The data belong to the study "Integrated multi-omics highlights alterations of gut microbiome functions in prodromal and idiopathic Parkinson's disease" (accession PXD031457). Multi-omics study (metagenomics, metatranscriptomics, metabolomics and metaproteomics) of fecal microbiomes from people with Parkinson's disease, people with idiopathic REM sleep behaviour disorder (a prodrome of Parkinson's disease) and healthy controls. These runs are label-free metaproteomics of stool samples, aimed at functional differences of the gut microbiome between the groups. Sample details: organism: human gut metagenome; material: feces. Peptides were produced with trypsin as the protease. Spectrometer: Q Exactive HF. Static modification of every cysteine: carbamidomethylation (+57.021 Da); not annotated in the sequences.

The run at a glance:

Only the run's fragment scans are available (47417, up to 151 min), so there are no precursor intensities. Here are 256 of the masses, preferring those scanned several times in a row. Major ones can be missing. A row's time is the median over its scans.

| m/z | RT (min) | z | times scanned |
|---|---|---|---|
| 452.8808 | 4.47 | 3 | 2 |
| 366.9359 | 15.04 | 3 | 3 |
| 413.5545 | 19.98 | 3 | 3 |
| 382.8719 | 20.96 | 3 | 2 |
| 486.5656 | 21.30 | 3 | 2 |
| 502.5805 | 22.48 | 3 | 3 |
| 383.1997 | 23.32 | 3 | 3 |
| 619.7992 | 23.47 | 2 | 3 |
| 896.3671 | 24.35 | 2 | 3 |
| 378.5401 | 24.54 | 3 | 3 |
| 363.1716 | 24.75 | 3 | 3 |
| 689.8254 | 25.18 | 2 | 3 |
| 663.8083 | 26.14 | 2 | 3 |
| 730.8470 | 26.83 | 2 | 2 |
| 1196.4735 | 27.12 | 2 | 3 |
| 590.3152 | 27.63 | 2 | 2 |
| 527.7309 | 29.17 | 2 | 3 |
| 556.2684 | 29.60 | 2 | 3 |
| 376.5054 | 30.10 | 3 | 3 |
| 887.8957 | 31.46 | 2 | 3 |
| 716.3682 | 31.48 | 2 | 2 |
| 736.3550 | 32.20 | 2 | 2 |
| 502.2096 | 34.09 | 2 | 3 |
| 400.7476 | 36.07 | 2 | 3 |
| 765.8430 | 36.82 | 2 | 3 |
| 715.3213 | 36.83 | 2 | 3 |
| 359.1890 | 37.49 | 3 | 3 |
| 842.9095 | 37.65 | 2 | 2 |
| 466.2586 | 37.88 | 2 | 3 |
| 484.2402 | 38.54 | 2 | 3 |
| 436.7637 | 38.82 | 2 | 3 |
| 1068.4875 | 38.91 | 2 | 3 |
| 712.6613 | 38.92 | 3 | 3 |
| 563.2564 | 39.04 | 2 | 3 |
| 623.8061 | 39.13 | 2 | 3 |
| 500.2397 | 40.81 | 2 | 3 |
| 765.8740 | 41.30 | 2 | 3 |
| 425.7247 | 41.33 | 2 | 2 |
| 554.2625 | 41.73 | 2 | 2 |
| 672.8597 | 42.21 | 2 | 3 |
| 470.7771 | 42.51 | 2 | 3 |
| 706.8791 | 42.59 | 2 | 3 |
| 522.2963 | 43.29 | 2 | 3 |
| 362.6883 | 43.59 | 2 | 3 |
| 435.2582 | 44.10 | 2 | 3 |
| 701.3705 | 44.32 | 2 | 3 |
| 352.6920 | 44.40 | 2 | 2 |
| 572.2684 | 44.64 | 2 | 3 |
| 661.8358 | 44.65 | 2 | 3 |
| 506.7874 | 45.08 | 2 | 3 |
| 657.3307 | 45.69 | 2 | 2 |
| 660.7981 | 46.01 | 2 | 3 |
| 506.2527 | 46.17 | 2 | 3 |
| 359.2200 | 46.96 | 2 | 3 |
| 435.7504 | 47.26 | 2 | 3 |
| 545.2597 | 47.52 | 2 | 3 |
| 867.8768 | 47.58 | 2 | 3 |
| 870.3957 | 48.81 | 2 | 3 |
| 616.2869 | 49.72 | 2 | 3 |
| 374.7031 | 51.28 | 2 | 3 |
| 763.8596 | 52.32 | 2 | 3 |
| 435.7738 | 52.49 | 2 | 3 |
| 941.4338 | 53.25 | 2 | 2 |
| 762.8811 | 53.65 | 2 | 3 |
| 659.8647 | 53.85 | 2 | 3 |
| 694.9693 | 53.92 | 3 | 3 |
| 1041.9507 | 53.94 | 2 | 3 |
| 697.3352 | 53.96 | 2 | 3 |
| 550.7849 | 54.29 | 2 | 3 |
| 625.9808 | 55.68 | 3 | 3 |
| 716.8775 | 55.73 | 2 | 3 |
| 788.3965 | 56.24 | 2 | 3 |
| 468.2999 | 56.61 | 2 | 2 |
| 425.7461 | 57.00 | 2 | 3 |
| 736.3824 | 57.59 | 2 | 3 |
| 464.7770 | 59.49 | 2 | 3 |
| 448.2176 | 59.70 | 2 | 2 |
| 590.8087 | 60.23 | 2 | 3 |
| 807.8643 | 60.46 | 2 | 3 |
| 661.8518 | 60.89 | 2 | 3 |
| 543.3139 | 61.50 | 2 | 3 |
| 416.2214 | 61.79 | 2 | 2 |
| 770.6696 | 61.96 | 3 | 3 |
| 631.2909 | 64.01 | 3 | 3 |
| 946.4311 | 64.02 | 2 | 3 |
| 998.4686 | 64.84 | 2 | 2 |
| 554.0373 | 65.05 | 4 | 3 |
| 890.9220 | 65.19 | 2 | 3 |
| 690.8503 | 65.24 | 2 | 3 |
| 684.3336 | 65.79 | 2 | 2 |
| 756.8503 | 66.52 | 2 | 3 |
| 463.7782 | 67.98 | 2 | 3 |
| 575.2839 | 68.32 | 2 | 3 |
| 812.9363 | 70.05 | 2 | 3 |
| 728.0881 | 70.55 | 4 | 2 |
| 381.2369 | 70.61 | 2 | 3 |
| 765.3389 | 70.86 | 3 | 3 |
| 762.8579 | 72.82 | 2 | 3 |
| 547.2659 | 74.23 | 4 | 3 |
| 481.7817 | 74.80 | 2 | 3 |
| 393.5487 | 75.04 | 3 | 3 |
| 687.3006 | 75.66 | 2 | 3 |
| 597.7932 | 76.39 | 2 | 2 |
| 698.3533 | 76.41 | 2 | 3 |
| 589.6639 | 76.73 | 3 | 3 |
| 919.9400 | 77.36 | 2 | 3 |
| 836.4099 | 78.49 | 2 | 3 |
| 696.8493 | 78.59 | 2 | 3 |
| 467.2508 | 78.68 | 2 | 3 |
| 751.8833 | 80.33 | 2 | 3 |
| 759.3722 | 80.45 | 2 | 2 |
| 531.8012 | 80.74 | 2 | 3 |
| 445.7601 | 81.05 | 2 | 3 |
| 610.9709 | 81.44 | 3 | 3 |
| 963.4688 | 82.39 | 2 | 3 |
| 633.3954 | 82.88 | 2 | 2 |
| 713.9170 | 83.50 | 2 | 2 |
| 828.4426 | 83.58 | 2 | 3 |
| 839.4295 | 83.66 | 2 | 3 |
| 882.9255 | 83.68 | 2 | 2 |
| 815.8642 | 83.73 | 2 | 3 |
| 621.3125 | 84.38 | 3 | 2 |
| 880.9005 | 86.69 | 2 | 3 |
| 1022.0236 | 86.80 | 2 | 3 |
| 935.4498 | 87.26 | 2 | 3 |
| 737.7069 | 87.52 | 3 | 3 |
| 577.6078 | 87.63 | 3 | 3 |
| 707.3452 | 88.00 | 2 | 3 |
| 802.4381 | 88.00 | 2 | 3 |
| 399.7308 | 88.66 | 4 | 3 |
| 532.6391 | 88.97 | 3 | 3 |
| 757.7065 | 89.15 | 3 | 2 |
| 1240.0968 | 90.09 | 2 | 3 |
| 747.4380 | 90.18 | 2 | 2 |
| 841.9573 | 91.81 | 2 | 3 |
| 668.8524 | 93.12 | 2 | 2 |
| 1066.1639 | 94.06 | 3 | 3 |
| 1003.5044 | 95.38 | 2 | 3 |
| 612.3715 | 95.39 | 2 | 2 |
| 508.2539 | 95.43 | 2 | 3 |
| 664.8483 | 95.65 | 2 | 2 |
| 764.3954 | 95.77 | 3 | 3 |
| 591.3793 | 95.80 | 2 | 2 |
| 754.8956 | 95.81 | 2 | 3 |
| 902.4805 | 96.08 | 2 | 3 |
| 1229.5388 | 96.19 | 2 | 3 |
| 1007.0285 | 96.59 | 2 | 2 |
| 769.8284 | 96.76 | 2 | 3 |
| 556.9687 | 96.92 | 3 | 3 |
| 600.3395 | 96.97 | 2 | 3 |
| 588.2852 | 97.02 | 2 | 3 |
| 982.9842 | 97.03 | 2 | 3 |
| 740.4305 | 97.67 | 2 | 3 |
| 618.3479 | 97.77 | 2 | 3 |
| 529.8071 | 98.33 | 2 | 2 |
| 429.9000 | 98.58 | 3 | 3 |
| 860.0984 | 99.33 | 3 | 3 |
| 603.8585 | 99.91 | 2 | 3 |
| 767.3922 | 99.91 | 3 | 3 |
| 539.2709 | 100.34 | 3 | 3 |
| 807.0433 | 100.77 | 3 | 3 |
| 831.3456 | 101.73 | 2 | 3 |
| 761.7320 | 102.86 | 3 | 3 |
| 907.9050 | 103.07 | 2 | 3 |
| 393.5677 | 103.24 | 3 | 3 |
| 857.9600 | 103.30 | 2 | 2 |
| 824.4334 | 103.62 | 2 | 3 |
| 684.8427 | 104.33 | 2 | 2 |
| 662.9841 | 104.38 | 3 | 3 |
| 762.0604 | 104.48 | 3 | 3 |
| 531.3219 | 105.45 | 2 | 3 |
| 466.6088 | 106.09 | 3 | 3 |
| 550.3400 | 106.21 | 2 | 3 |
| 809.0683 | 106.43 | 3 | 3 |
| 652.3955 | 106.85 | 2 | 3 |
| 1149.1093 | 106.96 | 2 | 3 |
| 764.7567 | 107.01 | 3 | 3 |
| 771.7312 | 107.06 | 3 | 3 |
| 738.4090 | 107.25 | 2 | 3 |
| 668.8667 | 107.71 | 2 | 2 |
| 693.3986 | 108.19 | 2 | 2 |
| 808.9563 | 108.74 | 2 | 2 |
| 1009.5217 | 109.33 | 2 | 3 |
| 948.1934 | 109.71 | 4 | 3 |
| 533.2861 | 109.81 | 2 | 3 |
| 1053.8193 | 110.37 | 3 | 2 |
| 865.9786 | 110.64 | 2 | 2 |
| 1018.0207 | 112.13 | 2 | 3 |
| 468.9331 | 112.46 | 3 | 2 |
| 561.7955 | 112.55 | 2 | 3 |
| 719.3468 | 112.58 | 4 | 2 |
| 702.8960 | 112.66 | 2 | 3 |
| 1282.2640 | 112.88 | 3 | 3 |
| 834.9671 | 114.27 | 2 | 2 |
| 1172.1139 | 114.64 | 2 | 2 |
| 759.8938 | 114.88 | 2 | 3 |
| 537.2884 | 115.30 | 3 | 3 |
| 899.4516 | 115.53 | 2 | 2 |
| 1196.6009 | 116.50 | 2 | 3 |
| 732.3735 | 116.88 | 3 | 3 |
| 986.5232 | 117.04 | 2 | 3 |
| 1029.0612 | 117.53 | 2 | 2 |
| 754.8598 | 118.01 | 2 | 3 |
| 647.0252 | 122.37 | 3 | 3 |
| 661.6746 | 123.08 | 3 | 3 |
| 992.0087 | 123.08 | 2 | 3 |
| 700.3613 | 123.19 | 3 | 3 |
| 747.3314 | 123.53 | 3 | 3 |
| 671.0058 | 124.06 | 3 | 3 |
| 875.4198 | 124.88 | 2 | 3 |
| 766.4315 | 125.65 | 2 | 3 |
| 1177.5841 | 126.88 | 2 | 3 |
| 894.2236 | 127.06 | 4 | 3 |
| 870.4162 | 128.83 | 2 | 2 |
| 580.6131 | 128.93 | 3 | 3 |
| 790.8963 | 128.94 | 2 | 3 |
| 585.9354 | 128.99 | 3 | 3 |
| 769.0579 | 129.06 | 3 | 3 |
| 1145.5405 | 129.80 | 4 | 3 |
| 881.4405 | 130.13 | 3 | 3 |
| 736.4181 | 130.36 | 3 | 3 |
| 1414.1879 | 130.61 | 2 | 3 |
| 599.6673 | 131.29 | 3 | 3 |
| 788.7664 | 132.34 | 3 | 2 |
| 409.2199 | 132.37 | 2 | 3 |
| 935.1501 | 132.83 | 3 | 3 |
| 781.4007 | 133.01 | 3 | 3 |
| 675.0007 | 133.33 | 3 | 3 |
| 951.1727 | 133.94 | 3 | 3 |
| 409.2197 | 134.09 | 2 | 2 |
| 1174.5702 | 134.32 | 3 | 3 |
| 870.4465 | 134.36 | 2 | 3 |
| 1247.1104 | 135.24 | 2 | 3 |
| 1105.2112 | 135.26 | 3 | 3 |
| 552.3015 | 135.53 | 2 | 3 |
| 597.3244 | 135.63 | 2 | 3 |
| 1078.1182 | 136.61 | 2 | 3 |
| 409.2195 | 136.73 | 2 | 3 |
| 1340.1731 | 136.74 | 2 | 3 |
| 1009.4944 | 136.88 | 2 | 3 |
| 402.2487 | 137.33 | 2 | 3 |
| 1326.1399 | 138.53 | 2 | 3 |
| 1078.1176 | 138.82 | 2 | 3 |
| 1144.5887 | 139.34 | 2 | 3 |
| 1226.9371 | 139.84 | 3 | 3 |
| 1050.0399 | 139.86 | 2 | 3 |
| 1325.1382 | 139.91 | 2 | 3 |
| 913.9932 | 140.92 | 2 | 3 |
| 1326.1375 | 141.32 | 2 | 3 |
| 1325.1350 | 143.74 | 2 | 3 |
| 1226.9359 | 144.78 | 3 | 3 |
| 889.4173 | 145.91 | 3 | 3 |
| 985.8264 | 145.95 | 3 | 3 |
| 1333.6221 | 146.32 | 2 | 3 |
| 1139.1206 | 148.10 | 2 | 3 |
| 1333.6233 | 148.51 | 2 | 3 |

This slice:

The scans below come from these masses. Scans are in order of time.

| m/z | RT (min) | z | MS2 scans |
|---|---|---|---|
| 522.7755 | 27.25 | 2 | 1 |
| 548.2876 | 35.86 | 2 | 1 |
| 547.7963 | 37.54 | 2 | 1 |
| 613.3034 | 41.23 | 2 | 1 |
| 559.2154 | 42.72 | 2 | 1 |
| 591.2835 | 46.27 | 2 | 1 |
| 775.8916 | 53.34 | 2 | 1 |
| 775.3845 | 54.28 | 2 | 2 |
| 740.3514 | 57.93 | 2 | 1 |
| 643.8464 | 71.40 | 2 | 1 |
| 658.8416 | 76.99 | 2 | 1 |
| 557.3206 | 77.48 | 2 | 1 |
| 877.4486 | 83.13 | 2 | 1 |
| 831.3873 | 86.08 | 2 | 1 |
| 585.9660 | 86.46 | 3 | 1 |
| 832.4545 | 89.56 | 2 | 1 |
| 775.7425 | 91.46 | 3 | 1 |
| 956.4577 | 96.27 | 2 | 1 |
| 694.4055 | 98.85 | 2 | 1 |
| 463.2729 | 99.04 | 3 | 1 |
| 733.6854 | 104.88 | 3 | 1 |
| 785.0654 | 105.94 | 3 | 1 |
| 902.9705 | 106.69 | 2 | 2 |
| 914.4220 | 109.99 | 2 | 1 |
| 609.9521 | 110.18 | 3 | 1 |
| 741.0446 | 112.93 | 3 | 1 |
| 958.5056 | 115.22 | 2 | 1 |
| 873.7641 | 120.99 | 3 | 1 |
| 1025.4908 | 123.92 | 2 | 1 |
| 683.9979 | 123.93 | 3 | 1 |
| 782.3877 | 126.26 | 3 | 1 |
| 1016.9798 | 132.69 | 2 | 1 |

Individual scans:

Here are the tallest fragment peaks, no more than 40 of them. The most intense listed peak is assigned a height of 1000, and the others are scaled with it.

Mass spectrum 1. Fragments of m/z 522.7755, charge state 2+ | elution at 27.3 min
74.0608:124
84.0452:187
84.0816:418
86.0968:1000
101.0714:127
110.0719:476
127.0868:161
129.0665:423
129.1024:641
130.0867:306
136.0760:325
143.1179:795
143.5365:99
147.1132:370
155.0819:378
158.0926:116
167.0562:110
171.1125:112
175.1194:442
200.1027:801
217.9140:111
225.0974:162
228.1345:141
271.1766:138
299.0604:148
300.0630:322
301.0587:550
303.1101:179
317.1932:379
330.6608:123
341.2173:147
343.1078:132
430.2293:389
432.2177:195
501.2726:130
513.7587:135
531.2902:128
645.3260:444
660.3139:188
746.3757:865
Putative peptide: AGAVTNVDAAR - 99%
What each peak is: 175.1194 (y1), 317.1932 (y3), 432.2177 (y4), 531.2902 (y5), 645.3260 (y6), 746.3757 (y7), 129.0665 (b2), 200.1027 (b3), 158.0926 (y1-NH3), 101.0714 (a2), 228.1345 (int. GAV), 74.0608 (immonium T)

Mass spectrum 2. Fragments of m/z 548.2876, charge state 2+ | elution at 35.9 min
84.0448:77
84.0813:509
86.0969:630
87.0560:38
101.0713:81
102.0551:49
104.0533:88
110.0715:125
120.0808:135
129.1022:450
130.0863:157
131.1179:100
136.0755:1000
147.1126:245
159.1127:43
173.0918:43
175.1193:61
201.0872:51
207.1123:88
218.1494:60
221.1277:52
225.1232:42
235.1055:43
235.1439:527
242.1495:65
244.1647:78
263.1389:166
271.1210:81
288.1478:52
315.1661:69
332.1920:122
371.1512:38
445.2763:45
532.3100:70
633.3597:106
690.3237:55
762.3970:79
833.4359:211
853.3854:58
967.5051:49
Putative peptide: VYAETSLNAK - 99%
What each peak is: 147.1126 (y1), 218.1494 (y2), 332.1920 (y3), 445.2763 (y4), 532.3100 (y5), 633.3597 (y6), 762.3970 (y7), 833.4359 (y8), 263.1389 (b2), 129.1022 (y1-H2O), 130.0863 (y1-NH3), 315.1661 (y3-NH3), 235.1439 (a2), 173.0918 (int. AE-CO), 201.0872 (int. AE), 207.1123 (int. YA-CO), 235.1055 (int. YA), 84.0448 (immonium E-H2O), 84.0813 (immonium K-NH3), 86.0969 (immonium L/I), 87.0560 (immonium N), 102.0551 (immonium E), 136.0755 (immonium Y)

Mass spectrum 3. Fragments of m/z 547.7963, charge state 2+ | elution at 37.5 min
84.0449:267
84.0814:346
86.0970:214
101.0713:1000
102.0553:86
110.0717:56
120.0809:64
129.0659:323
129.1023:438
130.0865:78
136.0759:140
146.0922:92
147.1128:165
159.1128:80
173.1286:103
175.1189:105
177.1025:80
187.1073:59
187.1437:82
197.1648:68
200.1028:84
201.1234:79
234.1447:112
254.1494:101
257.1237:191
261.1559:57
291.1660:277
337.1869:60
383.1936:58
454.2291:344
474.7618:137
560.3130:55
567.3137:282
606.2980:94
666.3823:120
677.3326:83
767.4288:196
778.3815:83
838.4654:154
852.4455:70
Putative peptide: GAQATVLYGSK - 99%
What each peak is: 147.1128 (y1), 234.1447 (y2), 291.1660 (y3), 454.2291 (y4), 567.3137 (y5), 666.3823 (y6), 767.4288 (y7), 838.4654 (y8), 129.0659 (b2), 257.1237 (b3), 129.1023 (y1-H2O), 130.0865 (y1-NH3), 474.7618 (y9-H2O++), 101.0713 (a2), 173.1286 (int. TV-CO), 200.1028 (int. AQ), 201.1234 (int. TV), 84.0449 (immonium Q-NH3), 84.0814 (immonium K-NH3), 86.0970 (immonium L/I), 136.0759 (immonium Y)

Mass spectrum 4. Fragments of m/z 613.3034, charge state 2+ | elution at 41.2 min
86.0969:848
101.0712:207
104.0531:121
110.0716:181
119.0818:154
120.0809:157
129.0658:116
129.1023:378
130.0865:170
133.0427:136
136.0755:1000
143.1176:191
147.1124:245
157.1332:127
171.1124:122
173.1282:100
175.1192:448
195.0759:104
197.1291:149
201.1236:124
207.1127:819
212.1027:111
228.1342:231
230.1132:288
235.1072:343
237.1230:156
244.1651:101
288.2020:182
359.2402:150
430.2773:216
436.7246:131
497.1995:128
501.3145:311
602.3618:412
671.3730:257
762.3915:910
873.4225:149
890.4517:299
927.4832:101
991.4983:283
Putative peptide: AYTQCTAAALR - 99%
What each peak is: 175.1192 (y1), 288.2020 (y2), 359.2402 (y3), 430.2773 (y4), 501.3145 (y5), 602.3618 (y6), 762.3915 (y7), 890.4517 (y8), 991.4983 (y9), 235.1072 (b2), 873.4225 (y8-NH3), 436.7246 (y8-H2O++), 207.1127 (a2), 212.1027 (int. TQ-H2O), 230.1132 (int. TQ), 86.0969 (immonium L/I), 101.0712 (immonium Q), 133.0427 (immonium C(cam)), 136.0755 (immonium Y)

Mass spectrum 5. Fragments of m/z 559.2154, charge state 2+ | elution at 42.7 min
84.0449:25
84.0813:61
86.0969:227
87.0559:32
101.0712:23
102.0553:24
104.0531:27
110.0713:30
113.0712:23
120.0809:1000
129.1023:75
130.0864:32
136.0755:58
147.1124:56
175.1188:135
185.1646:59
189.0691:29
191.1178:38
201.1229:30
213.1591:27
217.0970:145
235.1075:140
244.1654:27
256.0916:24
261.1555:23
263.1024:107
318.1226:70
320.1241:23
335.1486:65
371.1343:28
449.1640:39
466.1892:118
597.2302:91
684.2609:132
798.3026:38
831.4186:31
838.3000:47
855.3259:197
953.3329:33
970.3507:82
Putative peptide: FDGNSMMCR - 99%
What each peak is: 175.1188 (y1), 335.1486 (y2), 466.1892 (y3), 597.2302 (y4), 684.2609 (y5), 798.3026 (y6), 855.3259 (y7), 970.3507 (y8), 263.1024 (b2), 320.1241 (b3), 318.1226 (y2-NH3), 449.1640 (y3-NH3), 838.3000 (y7-NH3), 953.3329 (y8-NH3), 235.1075 (a2), 87.0559 (immonium N), 104.0531 (immonium M), 120.0809 (immonium F)

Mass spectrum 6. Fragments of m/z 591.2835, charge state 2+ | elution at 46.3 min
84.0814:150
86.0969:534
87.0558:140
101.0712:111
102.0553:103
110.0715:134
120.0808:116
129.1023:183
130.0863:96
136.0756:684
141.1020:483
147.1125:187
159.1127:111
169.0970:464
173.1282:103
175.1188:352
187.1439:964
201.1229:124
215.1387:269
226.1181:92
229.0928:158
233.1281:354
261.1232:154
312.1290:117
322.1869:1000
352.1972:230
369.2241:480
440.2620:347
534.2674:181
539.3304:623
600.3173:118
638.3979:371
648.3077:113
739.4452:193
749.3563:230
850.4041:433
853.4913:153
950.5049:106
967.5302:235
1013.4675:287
Putative peptide: APYTTNPDFR - 99%
What each peak is: 175.1188 (y1), 322.1869 (y2), 534.2674 (y4), 749.3563 (y6), 850.4041 (y7), 1013.4675 (y8), 169.0970 (b2), 141.1020 (a2), 87.0558 (immonium N), 120.0808 (immonium F), 136.0756 (immonium Y)

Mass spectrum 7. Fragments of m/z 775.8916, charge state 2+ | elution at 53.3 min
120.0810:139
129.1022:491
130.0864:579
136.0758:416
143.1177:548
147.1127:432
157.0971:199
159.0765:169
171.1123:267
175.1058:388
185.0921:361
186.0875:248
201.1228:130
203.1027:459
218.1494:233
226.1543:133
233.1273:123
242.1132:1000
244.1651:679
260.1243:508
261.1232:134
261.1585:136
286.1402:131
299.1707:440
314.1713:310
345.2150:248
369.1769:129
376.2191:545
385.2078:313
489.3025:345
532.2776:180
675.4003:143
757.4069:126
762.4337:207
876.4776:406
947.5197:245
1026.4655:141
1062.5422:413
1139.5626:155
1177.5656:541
Putative peptide: TTGIDDANSSVISAAK via the M+1 peak - 99%
What each peak is: 147.1127 (y1), 218.1494 (y2), 376.2191 (y4), 489.3025 (y5), 675.4003 (y7), 762.4337 (y8), 876.4776 (y9), 947.5197 (y10), 1062.5422 (y11), 1177.5656 (y12), 203.1027 (b2), 260.1243 (b3), 129.1022 (y1-H2O), 130.0864 (y1-NH3), 201.1228 (y2-NH3), 185.0921 (b2-H2O), 242.1132 (b3-H2O), 175.1058 (a2), 143.1177 (int. GI-CO), 159.0765 (int. TG), 171.1123 (int. GI), 186.0875 (int. AN), 286.1402 (int. GID)

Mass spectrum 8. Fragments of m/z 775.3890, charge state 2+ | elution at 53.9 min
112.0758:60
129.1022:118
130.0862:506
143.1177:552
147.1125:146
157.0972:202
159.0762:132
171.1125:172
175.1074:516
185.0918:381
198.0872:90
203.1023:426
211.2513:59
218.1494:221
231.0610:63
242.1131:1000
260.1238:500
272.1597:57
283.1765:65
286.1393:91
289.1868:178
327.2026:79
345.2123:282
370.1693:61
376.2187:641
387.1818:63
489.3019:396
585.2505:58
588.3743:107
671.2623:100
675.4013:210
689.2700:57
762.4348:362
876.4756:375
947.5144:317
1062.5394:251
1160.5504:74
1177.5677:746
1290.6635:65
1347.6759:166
Putative peptide: TTGIDDANSSVISAAK - 99%
What each peak is: 147.1125 (y1), 218.1494 (y2), 289.1868 (y3), 376.2187 (y4), 489.3019 (y5), 588.3743 (y6), 675.4013 (y7), 762.4348 (y8), 876.4756 (y9), 947.5144 (y10), 1062.5394 (y11), 1177.5677 (y12), 1290.6635 (y13), 1347.6759 (y14), 203.1023 (b2), 260.1238 (b3), 129.1022 (y1-H2O), 130.0862 (y1-NH3), 272.1597 (y3-NH3), 1160.5504 (y12-NH3), 185.0918 (b2-H2O), 242.1131 (b3-H2O), 585.2505 (b6-H2O), 175.1074 (a2), 143.1177 (int. GI-CO), 159.0762 (int. TG), 171.1125 (int. GI), 231.0610 (int. DD), 286.1393 (int. GID)

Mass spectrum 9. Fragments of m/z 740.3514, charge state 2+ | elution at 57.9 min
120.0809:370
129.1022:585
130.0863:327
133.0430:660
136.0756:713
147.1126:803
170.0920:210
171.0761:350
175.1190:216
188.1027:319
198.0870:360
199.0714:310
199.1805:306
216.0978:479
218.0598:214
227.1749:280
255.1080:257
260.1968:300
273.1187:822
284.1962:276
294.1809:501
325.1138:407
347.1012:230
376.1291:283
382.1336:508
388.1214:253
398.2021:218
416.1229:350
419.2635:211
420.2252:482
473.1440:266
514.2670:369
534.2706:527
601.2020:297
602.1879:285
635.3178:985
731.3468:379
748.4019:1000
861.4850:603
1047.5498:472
Putative peptide: QSGCGEILTNCIK - 99%
What each peak is: 147.1126 (y1), 260.1968 (y2), 420.2252 (y3), 534.2706 (y4), 635.3178 (y5), 748.4019 (y6), 861.4850 (y7), 1047.5498 (y9), 216.0978 (b2), 273.1187 (b3), 129.1022 (y1-H2O), 130.0863 (y1-NH3), 198.0870 (b2-H2O), 199.0714 (b2-NH3), 255.1080 (b3-H2O), 416.1229 (b4-NH3), 473.1440 (b5-NH3), 601.2020 (b6-H2O), 602.1879 (b6-NH3), 188.1027 (a2), 731.3468 (precursor-H2O++), 199.1805 (int. IL-CO), 218.0598 (int. GC), 227.1749 (int. IL), 347.1012 (int. CGE), 376.1291 (int. TNC), 133.0430 (immonium C(cam))

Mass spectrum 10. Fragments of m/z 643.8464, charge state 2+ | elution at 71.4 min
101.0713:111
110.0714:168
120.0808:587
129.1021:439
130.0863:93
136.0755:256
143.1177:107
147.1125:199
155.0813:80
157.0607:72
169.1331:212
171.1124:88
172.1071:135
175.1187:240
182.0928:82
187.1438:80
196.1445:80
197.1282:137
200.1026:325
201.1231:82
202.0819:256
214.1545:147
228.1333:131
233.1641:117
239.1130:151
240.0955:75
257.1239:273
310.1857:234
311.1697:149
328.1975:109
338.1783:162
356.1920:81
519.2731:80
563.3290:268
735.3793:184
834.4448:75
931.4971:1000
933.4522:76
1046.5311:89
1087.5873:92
Putative peptide: QAGVPVGDAFIGR - 99%
What each peak is: 175.1187 (y1), 563.3290 (y5), 735.3793 (y7), 834.4448 (y8), 931.4971 (y9), 1087.5873 (y11), 200.1026 (b2), 257.1239 (b3), 356.1920 (b4), 328.1975 (y3-NH3), 182.0928 (b2-H2O), 239.1130 (b3-H2O), 240.0955 (b3-NH3), 338.1783 (b4-H2O), 101.0713 (a1), 172.1071 (a2), 143.1177 (int. IG-CO), 169.1331 (int. VP-CO), 171.1124 (int. IG), 197.1282 (int. VP), 228.1333 (int. AGV), 120.0808 (immonium F)

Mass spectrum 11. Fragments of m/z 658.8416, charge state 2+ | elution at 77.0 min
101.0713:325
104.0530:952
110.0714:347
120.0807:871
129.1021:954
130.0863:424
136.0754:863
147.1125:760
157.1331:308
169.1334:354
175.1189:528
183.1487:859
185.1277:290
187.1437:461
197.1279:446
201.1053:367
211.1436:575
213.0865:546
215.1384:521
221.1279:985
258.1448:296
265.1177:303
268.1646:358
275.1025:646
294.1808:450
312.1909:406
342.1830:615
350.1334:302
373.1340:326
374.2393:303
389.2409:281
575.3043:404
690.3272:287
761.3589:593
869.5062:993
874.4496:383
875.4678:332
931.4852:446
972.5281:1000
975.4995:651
Putative peptide: MPLTIADADIEK - 99%
What each peak is: 147.1125 (y1), 389.2409 (y3), 575.3043 (y5), 690.3272 (y6), 761.3589 (y7), 874.4496 (y8), 975.4995 (y9), 342.1830 (b3), 129.1021 (y1-H2O), 130.0863 (y1-NH3), 258.1448 (y2-H2O), 201.1053 (a2), 294.1808 (int. PLT-H2O), 312.1909 (int. PLT), 373.1340 (int. ADAD), 104.0530 (immonium M)

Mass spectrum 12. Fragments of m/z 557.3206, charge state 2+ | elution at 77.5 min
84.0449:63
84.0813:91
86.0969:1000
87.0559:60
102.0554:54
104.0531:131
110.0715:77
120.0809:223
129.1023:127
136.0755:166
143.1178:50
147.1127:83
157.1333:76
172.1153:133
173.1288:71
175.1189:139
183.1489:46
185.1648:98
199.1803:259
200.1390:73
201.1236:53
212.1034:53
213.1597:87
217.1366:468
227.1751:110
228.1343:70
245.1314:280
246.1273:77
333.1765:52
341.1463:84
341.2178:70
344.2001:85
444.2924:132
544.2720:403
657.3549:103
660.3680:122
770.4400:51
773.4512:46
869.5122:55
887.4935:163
Putative peptide: MLVLLPNEGK - 99%
What each peak is: 147.1127 (y1), 333.1765 (y3), 544.2720 (y5), 657.3549 (y6), 770.4400 (y7), 869.5122 (y8), 245.1314 (b2), 344.2001 (b3), 129.1023 (y1-H2O), 217.1366 (a2), 185.1648 (int. LV-CO), 199.1803 (int. LL-CO), 212.1034 (int. PN), 213.1597 (int. LV), 227.1751 (int. LL), 341.1463 (int. PNE), 84.0449 (immonium E-H2O), 84.0813 (immonium K-NH3), 86.0969 (immonium L/I), 87.0559 (immonium N), 102.0554 (immonium E), 104.0531 (immonium M)

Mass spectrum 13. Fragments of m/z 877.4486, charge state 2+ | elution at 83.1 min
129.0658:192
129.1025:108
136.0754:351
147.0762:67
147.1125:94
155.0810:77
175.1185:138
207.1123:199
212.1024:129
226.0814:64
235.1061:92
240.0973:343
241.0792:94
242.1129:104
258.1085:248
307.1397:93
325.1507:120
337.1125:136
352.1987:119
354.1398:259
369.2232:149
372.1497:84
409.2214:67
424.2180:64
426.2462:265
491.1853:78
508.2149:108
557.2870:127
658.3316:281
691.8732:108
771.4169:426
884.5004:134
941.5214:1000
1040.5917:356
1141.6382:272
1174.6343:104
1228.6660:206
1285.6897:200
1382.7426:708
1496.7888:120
Putative peptide: EQNPGSTVGILTMGPPR - 99%
What each peak is: 175.1185 (y1), 369.2232 (y3), 426.2462 (y4), 557.2870 (y5), 658.3316 (y6), 771.4169 (y7), 884.5004 (y8), 941.5214 (y9), 1040.5917 (y10), 1141.6382 (y11), 1228.6660 (y12), 1285.6897 (y13), 1382.7426 (y14), 691.8732 (y14++), 1496.7888 (y15), 258.1085 (b2), 372.1497 (b3), 352.1987 (y3-NH3), 409.2214 (y4-NH3), 240.0973 (b2-H2O), 241.0792 (b2-NH3), 354.1398 (b3-H2O), 508.2149 (b5-H2O), 155.0810 (int. PG), 212.1024 (int. NP), 242.1129 (int. PGS)

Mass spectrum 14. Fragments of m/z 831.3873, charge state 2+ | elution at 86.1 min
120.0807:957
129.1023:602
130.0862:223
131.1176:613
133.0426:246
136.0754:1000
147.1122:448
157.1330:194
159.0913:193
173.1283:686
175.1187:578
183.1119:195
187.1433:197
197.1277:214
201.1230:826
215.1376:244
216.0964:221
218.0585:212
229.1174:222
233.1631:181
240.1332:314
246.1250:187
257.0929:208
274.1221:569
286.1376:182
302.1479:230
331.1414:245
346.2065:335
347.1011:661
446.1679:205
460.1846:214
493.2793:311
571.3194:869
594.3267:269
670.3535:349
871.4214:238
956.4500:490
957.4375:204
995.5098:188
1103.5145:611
Putative peptide: LCGEVFGSSMTFGAAK - 99%
What each peak is: 147.1122 (y1), 346.2065 (y4), 493.2793 (y5), 594.3267 (y6), 956.4500 (y10), 1103.5145 (y11), 274.1221 (b2), 331.1414 (b3), 460.1846 (b4), 129.1023 (y1-H2O), 130.0862 (y1-NH3), 201.1230 (y2-NH3), 246.1250 (a2), 286.1376 (int. GEV), 347.1011 (int. CGE), 446.1679 (int. CGEV), 120.0807 (immonium F), 133.0426 (immonium C(cam))

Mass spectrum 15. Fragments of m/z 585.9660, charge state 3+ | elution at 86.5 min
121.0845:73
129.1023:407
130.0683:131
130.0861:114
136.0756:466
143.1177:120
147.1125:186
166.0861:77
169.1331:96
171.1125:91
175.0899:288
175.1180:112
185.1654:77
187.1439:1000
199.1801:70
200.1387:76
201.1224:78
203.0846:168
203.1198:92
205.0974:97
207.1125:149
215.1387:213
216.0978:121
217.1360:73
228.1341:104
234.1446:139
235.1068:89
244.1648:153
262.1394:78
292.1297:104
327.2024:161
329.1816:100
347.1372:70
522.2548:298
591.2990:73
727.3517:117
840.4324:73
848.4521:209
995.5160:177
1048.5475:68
Putative peptide: TIYAGAMTDIKDIESK - 90%
What each peak is: 147.1125 (y1), 234.1446 (y2), 591.2990 (y5), 1048.5475 (y9), 215.1387 (b2), 129.1023 (y1-H2O), 130.0861 (y1-NH3), 187.1439 (a2), 292.1297 (int. YAG), 136.0756 (immonium Y)

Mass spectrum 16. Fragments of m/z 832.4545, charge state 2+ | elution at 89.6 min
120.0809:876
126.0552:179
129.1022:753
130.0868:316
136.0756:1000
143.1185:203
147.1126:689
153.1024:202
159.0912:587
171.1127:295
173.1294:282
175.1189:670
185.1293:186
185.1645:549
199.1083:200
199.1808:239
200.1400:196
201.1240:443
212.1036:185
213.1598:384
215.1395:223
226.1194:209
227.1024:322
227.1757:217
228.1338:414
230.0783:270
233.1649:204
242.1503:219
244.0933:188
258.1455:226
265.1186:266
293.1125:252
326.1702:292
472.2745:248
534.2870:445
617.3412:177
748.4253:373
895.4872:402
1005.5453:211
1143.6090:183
Putative peptide: VGISGQNIFTISQATK - 85%; else something else - 15%
What each peak is: 147.1126 (y1), 534.2870 (y5), 748.4253 (y7), 895.4872 (y8), 130.0868 (y1-NH3), 129.1022 (a2), 258.1455 (int. GIS), 120.0809 (immonium F)

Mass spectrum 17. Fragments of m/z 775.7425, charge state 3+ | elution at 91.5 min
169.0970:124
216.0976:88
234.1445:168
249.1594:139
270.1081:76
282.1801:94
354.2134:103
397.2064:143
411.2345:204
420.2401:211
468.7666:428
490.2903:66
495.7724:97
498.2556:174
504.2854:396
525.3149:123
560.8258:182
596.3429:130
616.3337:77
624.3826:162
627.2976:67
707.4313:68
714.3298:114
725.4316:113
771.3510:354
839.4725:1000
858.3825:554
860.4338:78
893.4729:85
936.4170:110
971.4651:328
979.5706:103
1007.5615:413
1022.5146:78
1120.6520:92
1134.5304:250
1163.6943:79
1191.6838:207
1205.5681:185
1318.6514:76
Putative peptide: TRPVAVTNPALAYLSGSETYSK - 99%
What each peak is: 234.1445 (y2), 397.2064 (y3), 498.2556 (y4), 627.2976 (y5), 714.3298 (y6), 771.3510 (y7), 858.3825 (y8), 971.4651 (y9), 1134.5304 (y10), 1205.5681 (y11), 1318.6514 (y12), 525.3149 (b5), 624.3826 (b6), 725.4316 (b7), 839.4725 (b8), 420.2401 (b8++), 468.7666 (b9++), 1007.5615 (b10), 504.2854 (b10++), 1120.6520 (b11), 560.8258 (b11++), 1191.6838 (b12), 596.3429 (b12++), 354.2134 (b7-H2O++), 411.2345 (b8-H2O++), 495.7724 (b10-NH3++), 979.5706 (a10), 1163.6943 (a12), 169.0970 (int. PA), 216.0976 (int. TN), 282.1801 (int. PAL)

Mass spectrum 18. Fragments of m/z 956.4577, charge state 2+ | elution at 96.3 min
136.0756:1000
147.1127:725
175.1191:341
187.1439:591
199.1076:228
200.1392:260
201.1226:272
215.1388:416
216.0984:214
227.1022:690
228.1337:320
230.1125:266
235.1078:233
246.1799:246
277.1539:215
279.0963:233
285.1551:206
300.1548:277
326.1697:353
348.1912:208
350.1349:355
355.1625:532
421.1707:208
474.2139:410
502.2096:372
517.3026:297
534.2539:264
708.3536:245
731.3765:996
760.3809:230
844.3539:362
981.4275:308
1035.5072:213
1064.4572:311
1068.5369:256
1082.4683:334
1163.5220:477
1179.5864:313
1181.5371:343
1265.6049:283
Putative peptide: (-17.03)-QWGFENVHTVPEQMVK - 90%
What each peak is: 147.1127 (y1), 246.1799 (y2), 731.3765 (y6), 1068.5369 (y9), 502.2096 (b4), 844.3539 (b7), 981.4275 (b8), 1082.4683 (b9), 1181.5371 (b10), 1064.4572 (b9-H2O), 1163.5220 (b10-H2O), 474.2139 (a4), 326.1697 (int. VPE), 355.1625 (int. PEQ)

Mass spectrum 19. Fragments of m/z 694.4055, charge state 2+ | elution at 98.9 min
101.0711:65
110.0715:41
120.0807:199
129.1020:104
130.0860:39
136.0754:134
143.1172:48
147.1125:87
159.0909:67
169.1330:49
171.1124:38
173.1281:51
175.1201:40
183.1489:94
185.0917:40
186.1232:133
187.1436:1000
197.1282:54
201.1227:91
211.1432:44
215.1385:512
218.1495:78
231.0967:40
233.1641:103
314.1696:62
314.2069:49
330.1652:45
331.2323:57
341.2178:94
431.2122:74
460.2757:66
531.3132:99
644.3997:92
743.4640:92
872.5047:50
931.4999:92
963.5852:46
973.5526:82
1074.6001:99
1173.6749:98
Putative peptide: TIVTTEVIAEIAK - 99%
What each peak is: 147.1125 (y1), 218.1495 (y2), 331.2323 (y3), 460.2757 (y4), 531.3132 (y5), 644.3997 (y6), 743.4640 (y7), 872.5047 (y8), 973.5526 (y9), 1074.6001 (y10), 1173.6749 (y11), 215.1385 (b2), 314.2069 (b3), 129.1020 (y1-H2O), 130.0860 (y1-NH3), 201.1227 (y2-NH3), 197.1282 (b2-H2O), 187.1436 (a2), 231.0967 (int. TE), 314.1696 (int. IAE), 330.1652 (int. TEV), 431.2122 (int. VTTE)

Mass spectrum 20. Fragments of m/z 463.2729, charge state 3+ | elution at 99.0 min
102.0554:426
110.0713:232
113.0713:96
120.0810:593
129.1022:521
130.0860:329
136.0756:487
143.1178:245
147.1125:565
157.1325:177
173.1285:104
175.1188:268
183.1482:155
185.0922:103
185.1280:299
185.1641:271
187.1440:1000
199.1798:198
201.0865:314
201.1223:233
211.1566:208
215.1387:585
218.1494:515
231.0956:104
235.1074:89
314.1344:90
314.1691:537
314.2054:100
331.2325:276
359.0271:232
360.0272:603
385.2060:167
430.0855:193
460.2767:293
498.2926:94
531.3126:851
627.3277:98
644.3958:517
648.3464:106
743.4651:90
The same neutral mass as scan 19, at another charge and at about the same time. Recurring here: scan 19's b3, y1, y2, y3, y4, y5, y6 and y7.
Putative peptide: TIVTTEVIAEIAK - 99%
What each peak is: 147.1125 (y1), 218.1494 (y2), 331.2325 (y3), 460.2767 (y4), 531.3126 (y5), 644.3958 (y6), 743.4651 (y7), 215.1387 (b2), 314.2054 (b3), 129.1022 (y1-H2O), 130.0860 (y1-NH3), 201.1223 (y2-NH3), 498.2926 (b5-H2O), 627.3277 (b6-H2O), 187.1440 (a2), 157.1325 (int. IA-CO), 185.1280 (int. IA), 201.0865 (int. AE), 231.0956 (int. TE), 314.1691 (int. IAE), 385.2060 (int. AEIA), 102.0554 (immonium E)

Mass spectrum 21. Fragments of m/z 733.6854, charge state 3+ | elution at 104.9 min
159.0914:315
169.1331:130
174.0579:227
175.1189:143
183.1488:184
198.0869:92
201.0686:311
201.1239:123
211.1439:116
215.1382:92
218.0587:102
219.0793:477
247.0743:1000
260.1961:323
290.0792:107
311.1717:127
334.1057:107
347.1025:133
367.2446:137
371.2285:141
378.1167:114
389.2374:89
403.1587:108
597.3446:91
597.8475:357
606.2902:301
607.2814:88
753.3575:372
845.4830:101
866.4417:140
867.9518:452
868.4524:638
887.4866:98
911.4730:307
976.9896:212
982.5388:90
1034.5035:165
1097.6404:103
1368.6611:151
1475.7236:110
Putative peptide: MDMSPLRPQNYLFGCELK - 99%
What each peak is: 260.1961 (y2), 389.2374 (y3), 606.2902 (y5), 753.3575 (y6), 866.4417 (y7), 1368.6611 (y11), 867.9518 (y14++), 911.4730 (y15++), 976.9896 (y16++), 1034.5035 (y17++), 247.0743 (b2), 378.1167 (b3), 371.2285 (y3-H2O), 219.0793 (a2), 183.1488 (int. PL-CO), 211.1439 (int. PL), 218.0587 (int. GC), 290.0792 (int. CE), 334.1057 (int. DMS), 347.1025 (int. GCE), 367.2446 (int. PLR), 868.4524 (y14++ isotope)

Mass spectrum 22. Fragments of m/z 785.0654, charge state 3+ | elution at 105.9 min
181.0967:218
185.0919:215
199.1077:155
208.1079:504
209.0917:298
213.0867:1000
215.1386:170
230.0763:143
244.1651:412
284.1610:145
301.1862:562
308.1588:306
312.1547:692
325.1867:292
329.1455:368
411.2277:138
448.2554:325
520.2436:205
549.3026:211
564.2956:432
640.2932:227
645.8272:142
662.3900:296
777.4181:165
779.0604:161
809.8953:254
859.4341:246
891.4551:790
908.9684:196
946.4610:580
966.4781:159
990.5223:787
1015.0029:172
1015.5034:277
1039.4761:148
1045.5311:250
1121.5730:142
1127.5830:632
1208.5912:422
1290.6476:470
Putative peptide: QPVPDVVNDVYHVNDLTFGPK - 99%
What each peak is: 244.1651 (y2), 301.1862 (y3), 448.2554 (y4), 549.3026 (y5), 662.3900 (y6), 777.4181 (y7), 891.4551 (y8), 990.5223 (y9), 1127.5830 (y10), 564.2956 (y10++), 1290.6476 (y11), 645.8272 (y11++), 809.8953 (y14++), 859.4341 (y15++), 908.9684 (y16++), 966.4781 (y17++), 1015.0029 (y18++), 325.1867 (b3), 284.1610 (y3-NH3), 208.1079 (b2-H2O), 209.0917 (b2-NH3), 308.1588 (b3-NH3), 520.2436 (b5-NH3), 946.4610 (b9-H2O), 1045.5311 (b10-H2O), 1208.5912 (b11-H2O), 779.0604 (precursor-H2O+++), 185.0919 (int. PD-CO), 213.0867 (int. PD), 215.1386 (int. LT), 230.0763 (int. ND), 312.1547 (int. VPD), 329.1455 (int. VND), 640.2932 (int. PDVVND), 1015.5034 (y18++ isotope)

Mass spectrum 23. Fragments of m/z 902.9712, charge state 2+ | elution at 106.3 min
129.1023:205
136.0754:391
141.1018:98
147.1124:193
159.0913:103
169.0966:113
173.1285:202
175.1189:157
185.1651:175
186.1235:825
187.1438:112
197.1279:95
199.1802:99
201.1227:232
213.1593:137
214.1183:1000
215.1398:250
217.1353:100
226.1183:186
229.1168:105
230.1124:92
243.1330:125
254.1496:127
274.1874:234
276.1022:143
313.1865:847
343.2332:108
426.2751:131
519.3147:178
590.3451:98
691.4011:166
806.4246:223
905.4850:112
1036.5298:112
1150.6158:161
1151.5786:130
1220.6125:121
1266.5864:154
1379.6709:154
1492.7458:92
Putative peptide: NVVIIDDMVDTAGTITK - 99%
What each peak is: 147.1124 (y1), 519.3147 (y5), 590.3451 (y6), 691.4011 (y7), 806.4246 (y8), 905.4850 (y9), 1036.5298 (y10), 1151.5786 (y11), 1266.5864 (y12), 1379.6709 (y13), 1492.7458 (y14), 214.1183 (b2), 313.1865 (b3), 426.2751 (b4), 129.1023 (y1-H2O), 343.2332 (y3-H2O), 186.1235 (a2), 185.1651 (int. VI-CO), 187.1438 (int. TI-CO), 197.1279 (int. TI-H2O), 201.1227 (int. ID-CO), 213.1593 (int. VI), 215.1398 (int. TI), 229.1168 (int. ID), 230.1124 (int. TAG)

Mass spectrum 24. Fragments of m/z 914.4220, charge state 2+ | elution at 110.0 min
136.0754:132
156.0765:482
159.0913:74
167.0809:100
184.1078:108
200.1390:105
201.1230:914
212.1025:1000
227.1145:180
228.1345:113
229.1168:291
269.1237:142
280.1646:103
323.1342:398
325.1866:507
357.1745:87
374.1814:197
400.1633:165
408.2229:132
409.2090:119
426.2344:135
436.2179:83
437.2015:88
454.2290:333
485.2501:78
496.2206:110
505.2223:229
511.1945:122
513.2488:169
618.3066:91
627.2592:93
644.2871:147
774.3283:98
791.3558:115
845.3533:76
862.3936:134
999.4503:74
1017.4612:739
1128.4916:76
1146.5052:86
Putative peptide: DIEPNLEPGNMLMFAH - 99%
What each peak is: 156.0765 (y1), 227.1145 (y2), 374.1814 (y3), 505.2223 (y4), 618.3066 (y5), 1017.4612 (y9), 1146.5052 (y10), 229.1168 (b2), 1128.4916 (y10-H2O), 791.3558 (y14-H2O++), 437.2015 (b4-H2O), 201.1230 (a2), 184.1078 (int. PN-CO), 200.1390 (int. NL-CO), 212.1025 (int. PN), 228.1345 (int. NL), 269.1237 (int. PGN), 325.1866 (int. PNL), 357.1745 (int. NLE), 400.1633 (int. PGNM), 454.2290 (int. IEPN), 513.2488 (int. PGNML), 644.2871 (int. PGNMLM)

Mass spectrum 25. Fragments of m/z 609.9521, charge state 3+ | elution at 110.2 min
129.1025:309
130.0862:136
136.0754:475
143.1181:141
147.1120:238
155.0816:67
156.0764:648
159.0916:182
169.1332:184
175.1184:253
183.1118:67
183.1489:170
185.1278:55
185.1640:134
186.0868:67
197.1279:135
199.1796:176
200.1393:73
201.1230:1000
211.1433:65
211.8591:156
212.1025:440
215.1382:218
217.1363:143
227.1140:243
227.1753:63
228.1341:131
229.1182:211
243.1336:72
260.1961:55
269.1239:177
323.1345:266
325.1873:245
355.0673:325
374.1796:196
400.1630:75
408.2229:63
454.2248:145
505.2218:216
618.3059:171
The same neutral mass as scan 24, at another charge and at about the same time. Recurring here: that scan's b2, y1, y2, y3, y4 and y5.
Putative peptide: DIEPNLEPGNMLMFAH - 90%
What each peak is: 156.0764 (y1), 227.1140 (y2), 374.1796 (y3), 505.2218 (y4), 618.3059 (y5), 229.1182 (b2), 201.1230 (a2), 269.1239 (int. PGN), 325.1873 (int. PNL), 400.1630 (int. PGNM)

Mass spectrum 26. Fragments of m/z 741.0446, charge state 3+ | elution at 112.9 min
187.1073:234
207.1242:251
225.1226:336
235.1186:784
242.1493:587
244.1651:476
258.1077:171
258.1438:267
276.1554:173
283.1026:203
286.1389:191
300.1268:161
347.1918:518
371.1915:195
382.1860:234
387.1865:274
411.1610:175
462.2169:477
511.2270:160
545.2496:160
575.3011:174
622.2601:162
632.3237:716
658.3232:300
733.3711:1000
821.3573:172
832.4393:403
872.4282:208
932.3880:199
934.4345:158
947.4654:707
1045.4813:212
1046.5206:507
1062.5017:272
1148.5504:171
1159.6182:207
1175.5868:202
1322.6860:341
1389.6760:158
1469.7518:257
Putative peptide: IQEFPHFYLVDVTGLDAEK - 85%; else LQEFPHFYLVDVTGLDAEK - 15%
What each peak is (first sequence): 276.1554 (y2), 347.1918 (y3), 462.2169 (y4), 575.3011 (y5), 632.3237 (y6), 733.3711 (y7), 832.4393 (y8), 947.4654 (y9), 1159.6182 (y11), 1322.6860 (y12), 1469.7518 (y13), 242.1493 (b2), 371.1915 (b3), 1062.5017 (b8), 1175.5868 (b9), 1389.6760 (b11), 258.1438 (y2-H2O), 225.1226 (b2-NH3), 1045.4813 (b8-NH3), 207.1242 (int. PH-CO), 235.1186 (int. PH), 258.1077 (int. QE), 286.1389 (int. GLD), 382.1860 (int. FPH), 387.1865 (int. TGLD), 511.2270 (int. EFPH), 545.2496 (int. PHFY)

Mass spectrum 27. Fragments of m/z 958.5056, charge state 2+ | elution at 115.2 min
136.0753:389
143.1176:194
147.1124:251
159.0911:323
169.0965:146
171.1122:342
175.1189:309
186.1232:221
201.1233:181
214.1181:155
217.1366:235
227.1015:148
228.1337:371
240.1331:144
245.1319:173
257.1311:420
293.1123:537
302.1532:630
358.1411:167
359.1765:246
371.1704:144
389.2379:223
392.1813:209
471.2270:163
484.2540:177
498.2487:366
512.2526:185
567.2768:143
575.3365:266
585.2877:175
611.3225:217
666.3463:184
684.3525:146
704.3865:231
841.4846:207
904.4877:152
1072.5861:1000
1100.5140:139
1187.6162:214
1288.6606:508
Putative peptide: GLMLNVTDPASIESVLEK - 99%
What each peak is: 147.1124 (y1), 389.2379 (y3), 575.3365 (y5), 704.3865 (y6), 904.4877 (y8), 1072.5861 (y10), 1187.6162 (y11), 1288.6606 (y12), 171.1122 (b2), 302.1532 (b3), 512.2526 (b5-NH3), 611.3225 (b6-NH3), 143.1176 (a2), 169.0965 (int. PA), 186.1232 (int. NV-CO), 201.1233 (int. VT), 214.1181 (int. NV), 217.1366 (int. LM-CO), 228.1337 (int. LN), 245.1319 (int. LM), 359.1765 (int. MLN), 585.2877 (int. PASIES)

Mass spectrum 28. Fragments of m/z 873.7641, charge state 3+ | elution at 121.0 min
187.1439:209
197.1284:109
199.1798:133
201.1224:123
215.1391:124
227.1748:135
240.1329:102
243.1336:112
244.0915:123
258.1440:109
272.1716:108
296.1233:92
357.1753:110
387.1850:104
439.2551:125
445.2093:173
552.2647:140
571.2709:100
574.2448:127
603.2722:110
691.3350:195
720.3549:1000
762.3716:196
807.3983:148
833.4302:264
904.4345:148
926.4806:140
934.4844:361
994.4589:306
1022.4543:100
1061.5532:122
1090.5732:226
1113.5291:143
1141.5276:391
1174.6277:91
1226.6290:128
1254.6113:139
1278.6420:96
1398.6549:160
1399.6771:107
Putative peptide: TTDERPFFFISGMGVTLPAFEEK - 99%
What each peak is: 552.2647 (y4), 720.3549 (y6), 833.4302 (y7), 934.4844 (y8), 1090.5732 (y10), 1278.6420 (y12), 603.2722 (b5), 994.4589 (b8), 1141.5276 (b9), 571.2709 (b9++), 1254.6113 (b10), 1398.6549 (b12), 258.1440 (y2-H2O), 387.1850 (y3-H2O), 1113.5291 (a9), 187.1439 (int. TL-CO), 197.1284 (int. TL-H2O), 201.1224 (int. IS), 215.1391 (int. TL), 445.2093 (int. PAFE), 574.2448 (int. PAFEE)

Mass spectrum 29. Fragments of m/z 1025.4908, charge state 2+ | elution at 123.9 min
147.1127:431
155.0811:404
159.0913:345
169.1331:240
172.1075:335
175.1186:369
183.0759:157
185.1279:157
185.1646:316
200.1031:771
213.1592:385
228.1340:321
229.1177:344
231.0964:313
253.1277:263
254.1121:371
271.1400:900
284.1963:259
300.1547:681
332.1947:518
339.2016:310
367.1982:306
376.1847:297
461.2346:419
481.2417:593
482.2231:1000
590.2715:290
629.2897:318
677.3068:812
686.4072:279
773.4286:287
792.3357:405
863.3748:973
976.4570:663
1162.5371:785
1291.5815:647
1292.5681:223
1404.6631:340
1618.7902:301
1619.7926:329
Putative peptide: QAALDFLEWLADSEEGQK - 99%
What each peak is: 147.1127 (y1), 332.1947 (y3), 461.2346 (y4), 590.2715 (y5), 677.3068 (y6), 792.3357 (y7), 863.3748 (y8), 976.4570 (y9), 1162.5371 (y10), 1291.5815 (y11), 1404.6631 (y12), 200.1031 (b2), 271.1400 (b3), 183.0759 (b2-NH3), 253.1277 (b3-H2O), 254.1121 (b3-NH3), 367.1982 (b4-NH3), 481.2417 (b5-H2O), 482.2231 (b5-NH3), 629.2897 (b6-NH3), 172.1075 (a2), 185.1279 (int. AL), 229.1177 (int. LD), 300.1547 (int. ALD), 376.1847 (int. LDF), 159.0913 (immonium W)

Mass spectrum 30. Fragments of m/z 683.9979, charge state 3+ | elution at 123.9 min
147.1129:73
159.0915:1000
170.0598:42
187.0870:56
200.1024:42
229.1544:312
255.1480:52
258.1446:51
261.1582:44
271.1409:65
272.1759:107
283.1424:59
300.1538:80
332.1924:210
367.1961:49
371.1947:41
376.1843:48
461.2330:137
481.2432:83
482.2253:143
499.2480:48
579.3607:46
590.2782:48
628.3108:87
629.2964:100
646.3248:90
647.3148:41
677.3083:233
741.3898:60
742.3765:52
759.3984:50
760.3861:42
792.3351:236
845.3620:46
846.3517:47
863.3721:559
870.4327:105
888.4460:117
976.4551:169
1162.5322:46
The same neutral mass as scan 29, in a different charge state and at about the same time. Shared peaks include that scan's y3, y4, y5, y6, y7, y8, y9 and y10.
Putative peptide: QAALDFLEWLADSEEGQK - 99%
What each peak is: 147.1129 (y1), 332.1924 (y3), 461.2330 (y4), 590.2782 (y5), 677.3083 (y6), 792.3351 (y7), 863.3721 (y8), 976.4551 (y9), 1162.5322 (y10), 200.1024 (b2), 271.1409 (b3), 499.2480 (b5), 646.3248 (b6), 759.3984 (b7), 888.4460 (b8), 258.1446 (y2-NH3), 845.3620 (y8-H2O), 846.3517 (y8-NH3), 367.1961 (b4-NH3), 481.2432 (b5-H2O), 482.2253 (b5-NH3), 628.3108 (b6-H2O), 629.2964 (b6-NH3), 741.3898 (b7-H2O), 742.3765 (b7-NH3), 870.4327 (b8-H2O), 261.1582 (int. FL), 300.1538 (int. ALD), 371.1947 (int. AALD), 376.1843 (int. LDF), 159.0915 (immonium W)

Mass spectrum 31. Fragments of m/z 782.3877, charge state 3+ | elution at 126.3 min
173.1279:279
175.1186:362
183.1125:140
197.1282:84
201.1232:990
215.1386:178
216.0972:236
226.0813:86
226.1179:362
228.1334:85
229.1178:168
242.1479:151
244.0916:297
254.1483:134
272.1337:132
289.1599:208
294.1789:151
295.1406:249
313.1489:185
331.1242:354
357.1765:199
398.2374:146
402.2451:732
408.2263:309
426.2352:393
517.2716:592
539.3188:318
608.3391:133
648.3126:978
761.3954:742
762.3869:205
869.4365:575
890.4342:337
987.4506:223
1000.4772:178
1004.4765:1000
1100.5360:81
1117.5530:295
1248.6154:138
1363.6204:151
Putative peptide: DLPGASIISQDMINELMDINR - 99%
What each peak is: 175.1186 (y1), 289.1599 (y2), 402.2451 (y3), 517.2716 (y4), 648.3126 (y5), 761.3954 (y6), 890.4342 (y7), 1004.4765 (y8), 1117.5530 (y9), 1248.6154 (y10), 1363.6204 (y11), 229.1178 (b2), 272.1337 (y2-NH3), 987.4506 (y8-NH3), 1100.5360 (y9-NH3), 201.1232 (a2), 216.0972 (int. SQ), 226.1179 (int. PGA), 228.1334 (int. IN), 244.0916 (int. QD), 313.1489 (int. PGAS), 331.1242 (int. SQD), 357.1765 (int. INE), 426.2352 (int. PGASI), 539.3188 (int. PGASII)

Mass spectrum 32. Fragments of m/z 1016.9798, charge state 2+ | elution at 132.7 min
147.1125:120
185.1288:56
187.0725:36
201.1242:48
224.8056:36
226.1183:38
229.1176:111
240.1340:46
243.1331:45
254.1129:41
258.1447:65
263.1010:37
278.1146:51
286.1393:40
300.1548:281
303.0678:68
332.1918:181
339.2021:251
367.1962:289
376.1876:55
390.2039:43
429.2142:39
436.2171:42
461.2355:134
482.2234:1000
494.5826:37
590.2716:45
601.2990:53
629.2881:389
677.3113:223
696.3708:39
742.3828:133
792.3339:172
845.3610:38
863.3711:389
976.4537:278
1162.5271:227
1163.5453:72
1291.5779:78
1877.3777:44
Relative to scan 29, this peptide measures about 17.02 Da lighter. Recurring here: scan 29's y4, y5, y6, y7, y8, y9, y10 and y11. Shifted by that mass: scan 29's b3 to 254.1129.
Putative peptide: (-17.03)-QAALDFLEWLADSEEGQK - 99%
What each peak is: 147.1125 (y1), 332.1918 (y3), 461.2355 (y4), 590.2716 (y5), 677.3113 (y6), 792.3339 (y7), 863.3711 (y8), 976.4537 (y9), 1162.5271 (y10), 1291.5779 (y11), 254.1129 (b3), 367.1962 (b4), 482.2234 (b5), 629.2881 (b6), 258.1447 (y2-NH3), 845.3610 (y8-H2O), 226.1183 (a3), 339.2021 (a4), 601.2990 (a6), 185.1288 (int. AL), 187.0725 (int. AD), 201.1242 (int. LD-CO), 229.1176 (int. LD), 243.1331 (int. LE), 263.1010 (int. DF), 300.1548 (int. ALD), 376.1876 (int. LDF), 390.2039 (int. FLE), 429.2142 (int. LEW)

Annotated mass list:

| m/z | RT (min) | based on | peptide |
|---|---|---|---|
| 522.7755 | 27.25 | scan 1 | AGAVTNVDAAR |
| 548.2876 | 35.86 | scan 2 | VYAETSLNAK |
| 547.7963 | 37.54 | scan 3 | GAQATVLYGSK |
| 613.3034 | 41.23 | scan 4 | AYTQCTAAALR |
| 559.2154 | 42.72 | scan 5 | FDGNSMMCR |
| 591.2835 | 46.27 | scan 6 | APYTTNPDFR |
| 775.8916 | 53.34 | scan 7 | TTGIDDANSSVISAAK via the M+1 peak |
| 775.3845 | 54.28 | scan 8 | TTGIDDANSSVISAAK |
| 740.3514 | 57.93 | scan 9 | QSGCGEILTNCIK |
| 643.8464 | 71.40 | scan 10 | QAGVPVGDAFIGR |
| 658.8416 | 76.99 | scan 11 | MPLTIADADIEK |
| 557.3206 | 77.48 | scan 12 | MLVLLPNEGK |
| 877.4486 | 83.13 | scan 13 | EQNPGSTVGILTMGPPR |
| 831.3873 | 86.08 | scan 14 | LCGEVFGSSMTFGAAK |
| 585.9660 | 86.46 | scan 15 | TIYAGAMTDIKDIESK |
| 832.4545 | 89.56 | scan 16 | VGISGQNIFTISQATK |
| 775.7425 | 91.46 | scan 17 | TRPVAVTNPALAYLSGSETYSK |
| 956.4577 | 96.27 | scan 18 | (-17.03)-QWGFENVHTVPEQMVK |
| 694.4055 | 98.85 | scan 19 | TIVTTEVIAEIAK |
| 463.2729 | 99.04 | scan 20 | TIVTTEVIAEIAK |
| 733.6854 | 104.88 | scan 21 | MDMSPLRPQNYLFGCELK |
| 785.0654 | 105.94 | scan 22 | QPVPDVVNDVYHVNDLTFGPK |
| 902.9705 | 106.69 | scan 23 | NVVIIDDMVDTAGTITK |
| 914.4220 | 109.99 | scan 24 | DIEPNLEPGNMLMFAH |
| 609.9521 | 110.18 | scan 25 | DIEPNLEPGNMLMFAH |
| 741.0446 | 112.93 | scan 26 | IQEFPHFYLVDVTGLDAEK |
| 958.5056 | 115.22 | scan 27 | GLMLNVTDPASIESVLEK |
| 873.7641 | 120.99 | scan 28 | TTDERPFFFISGMGVTLPAFEEK |
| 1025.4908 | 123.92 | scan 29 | QAALDFLEWLADSEEGQK |
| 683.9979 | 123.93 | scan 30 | QAALDFLEWLADSEEGQK |
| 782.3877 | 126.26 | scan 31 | DLPGASIISQDMINELMDINR |
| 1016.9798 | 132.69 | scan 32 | (-17.03)-QAALDFLEWLADSEEGQK |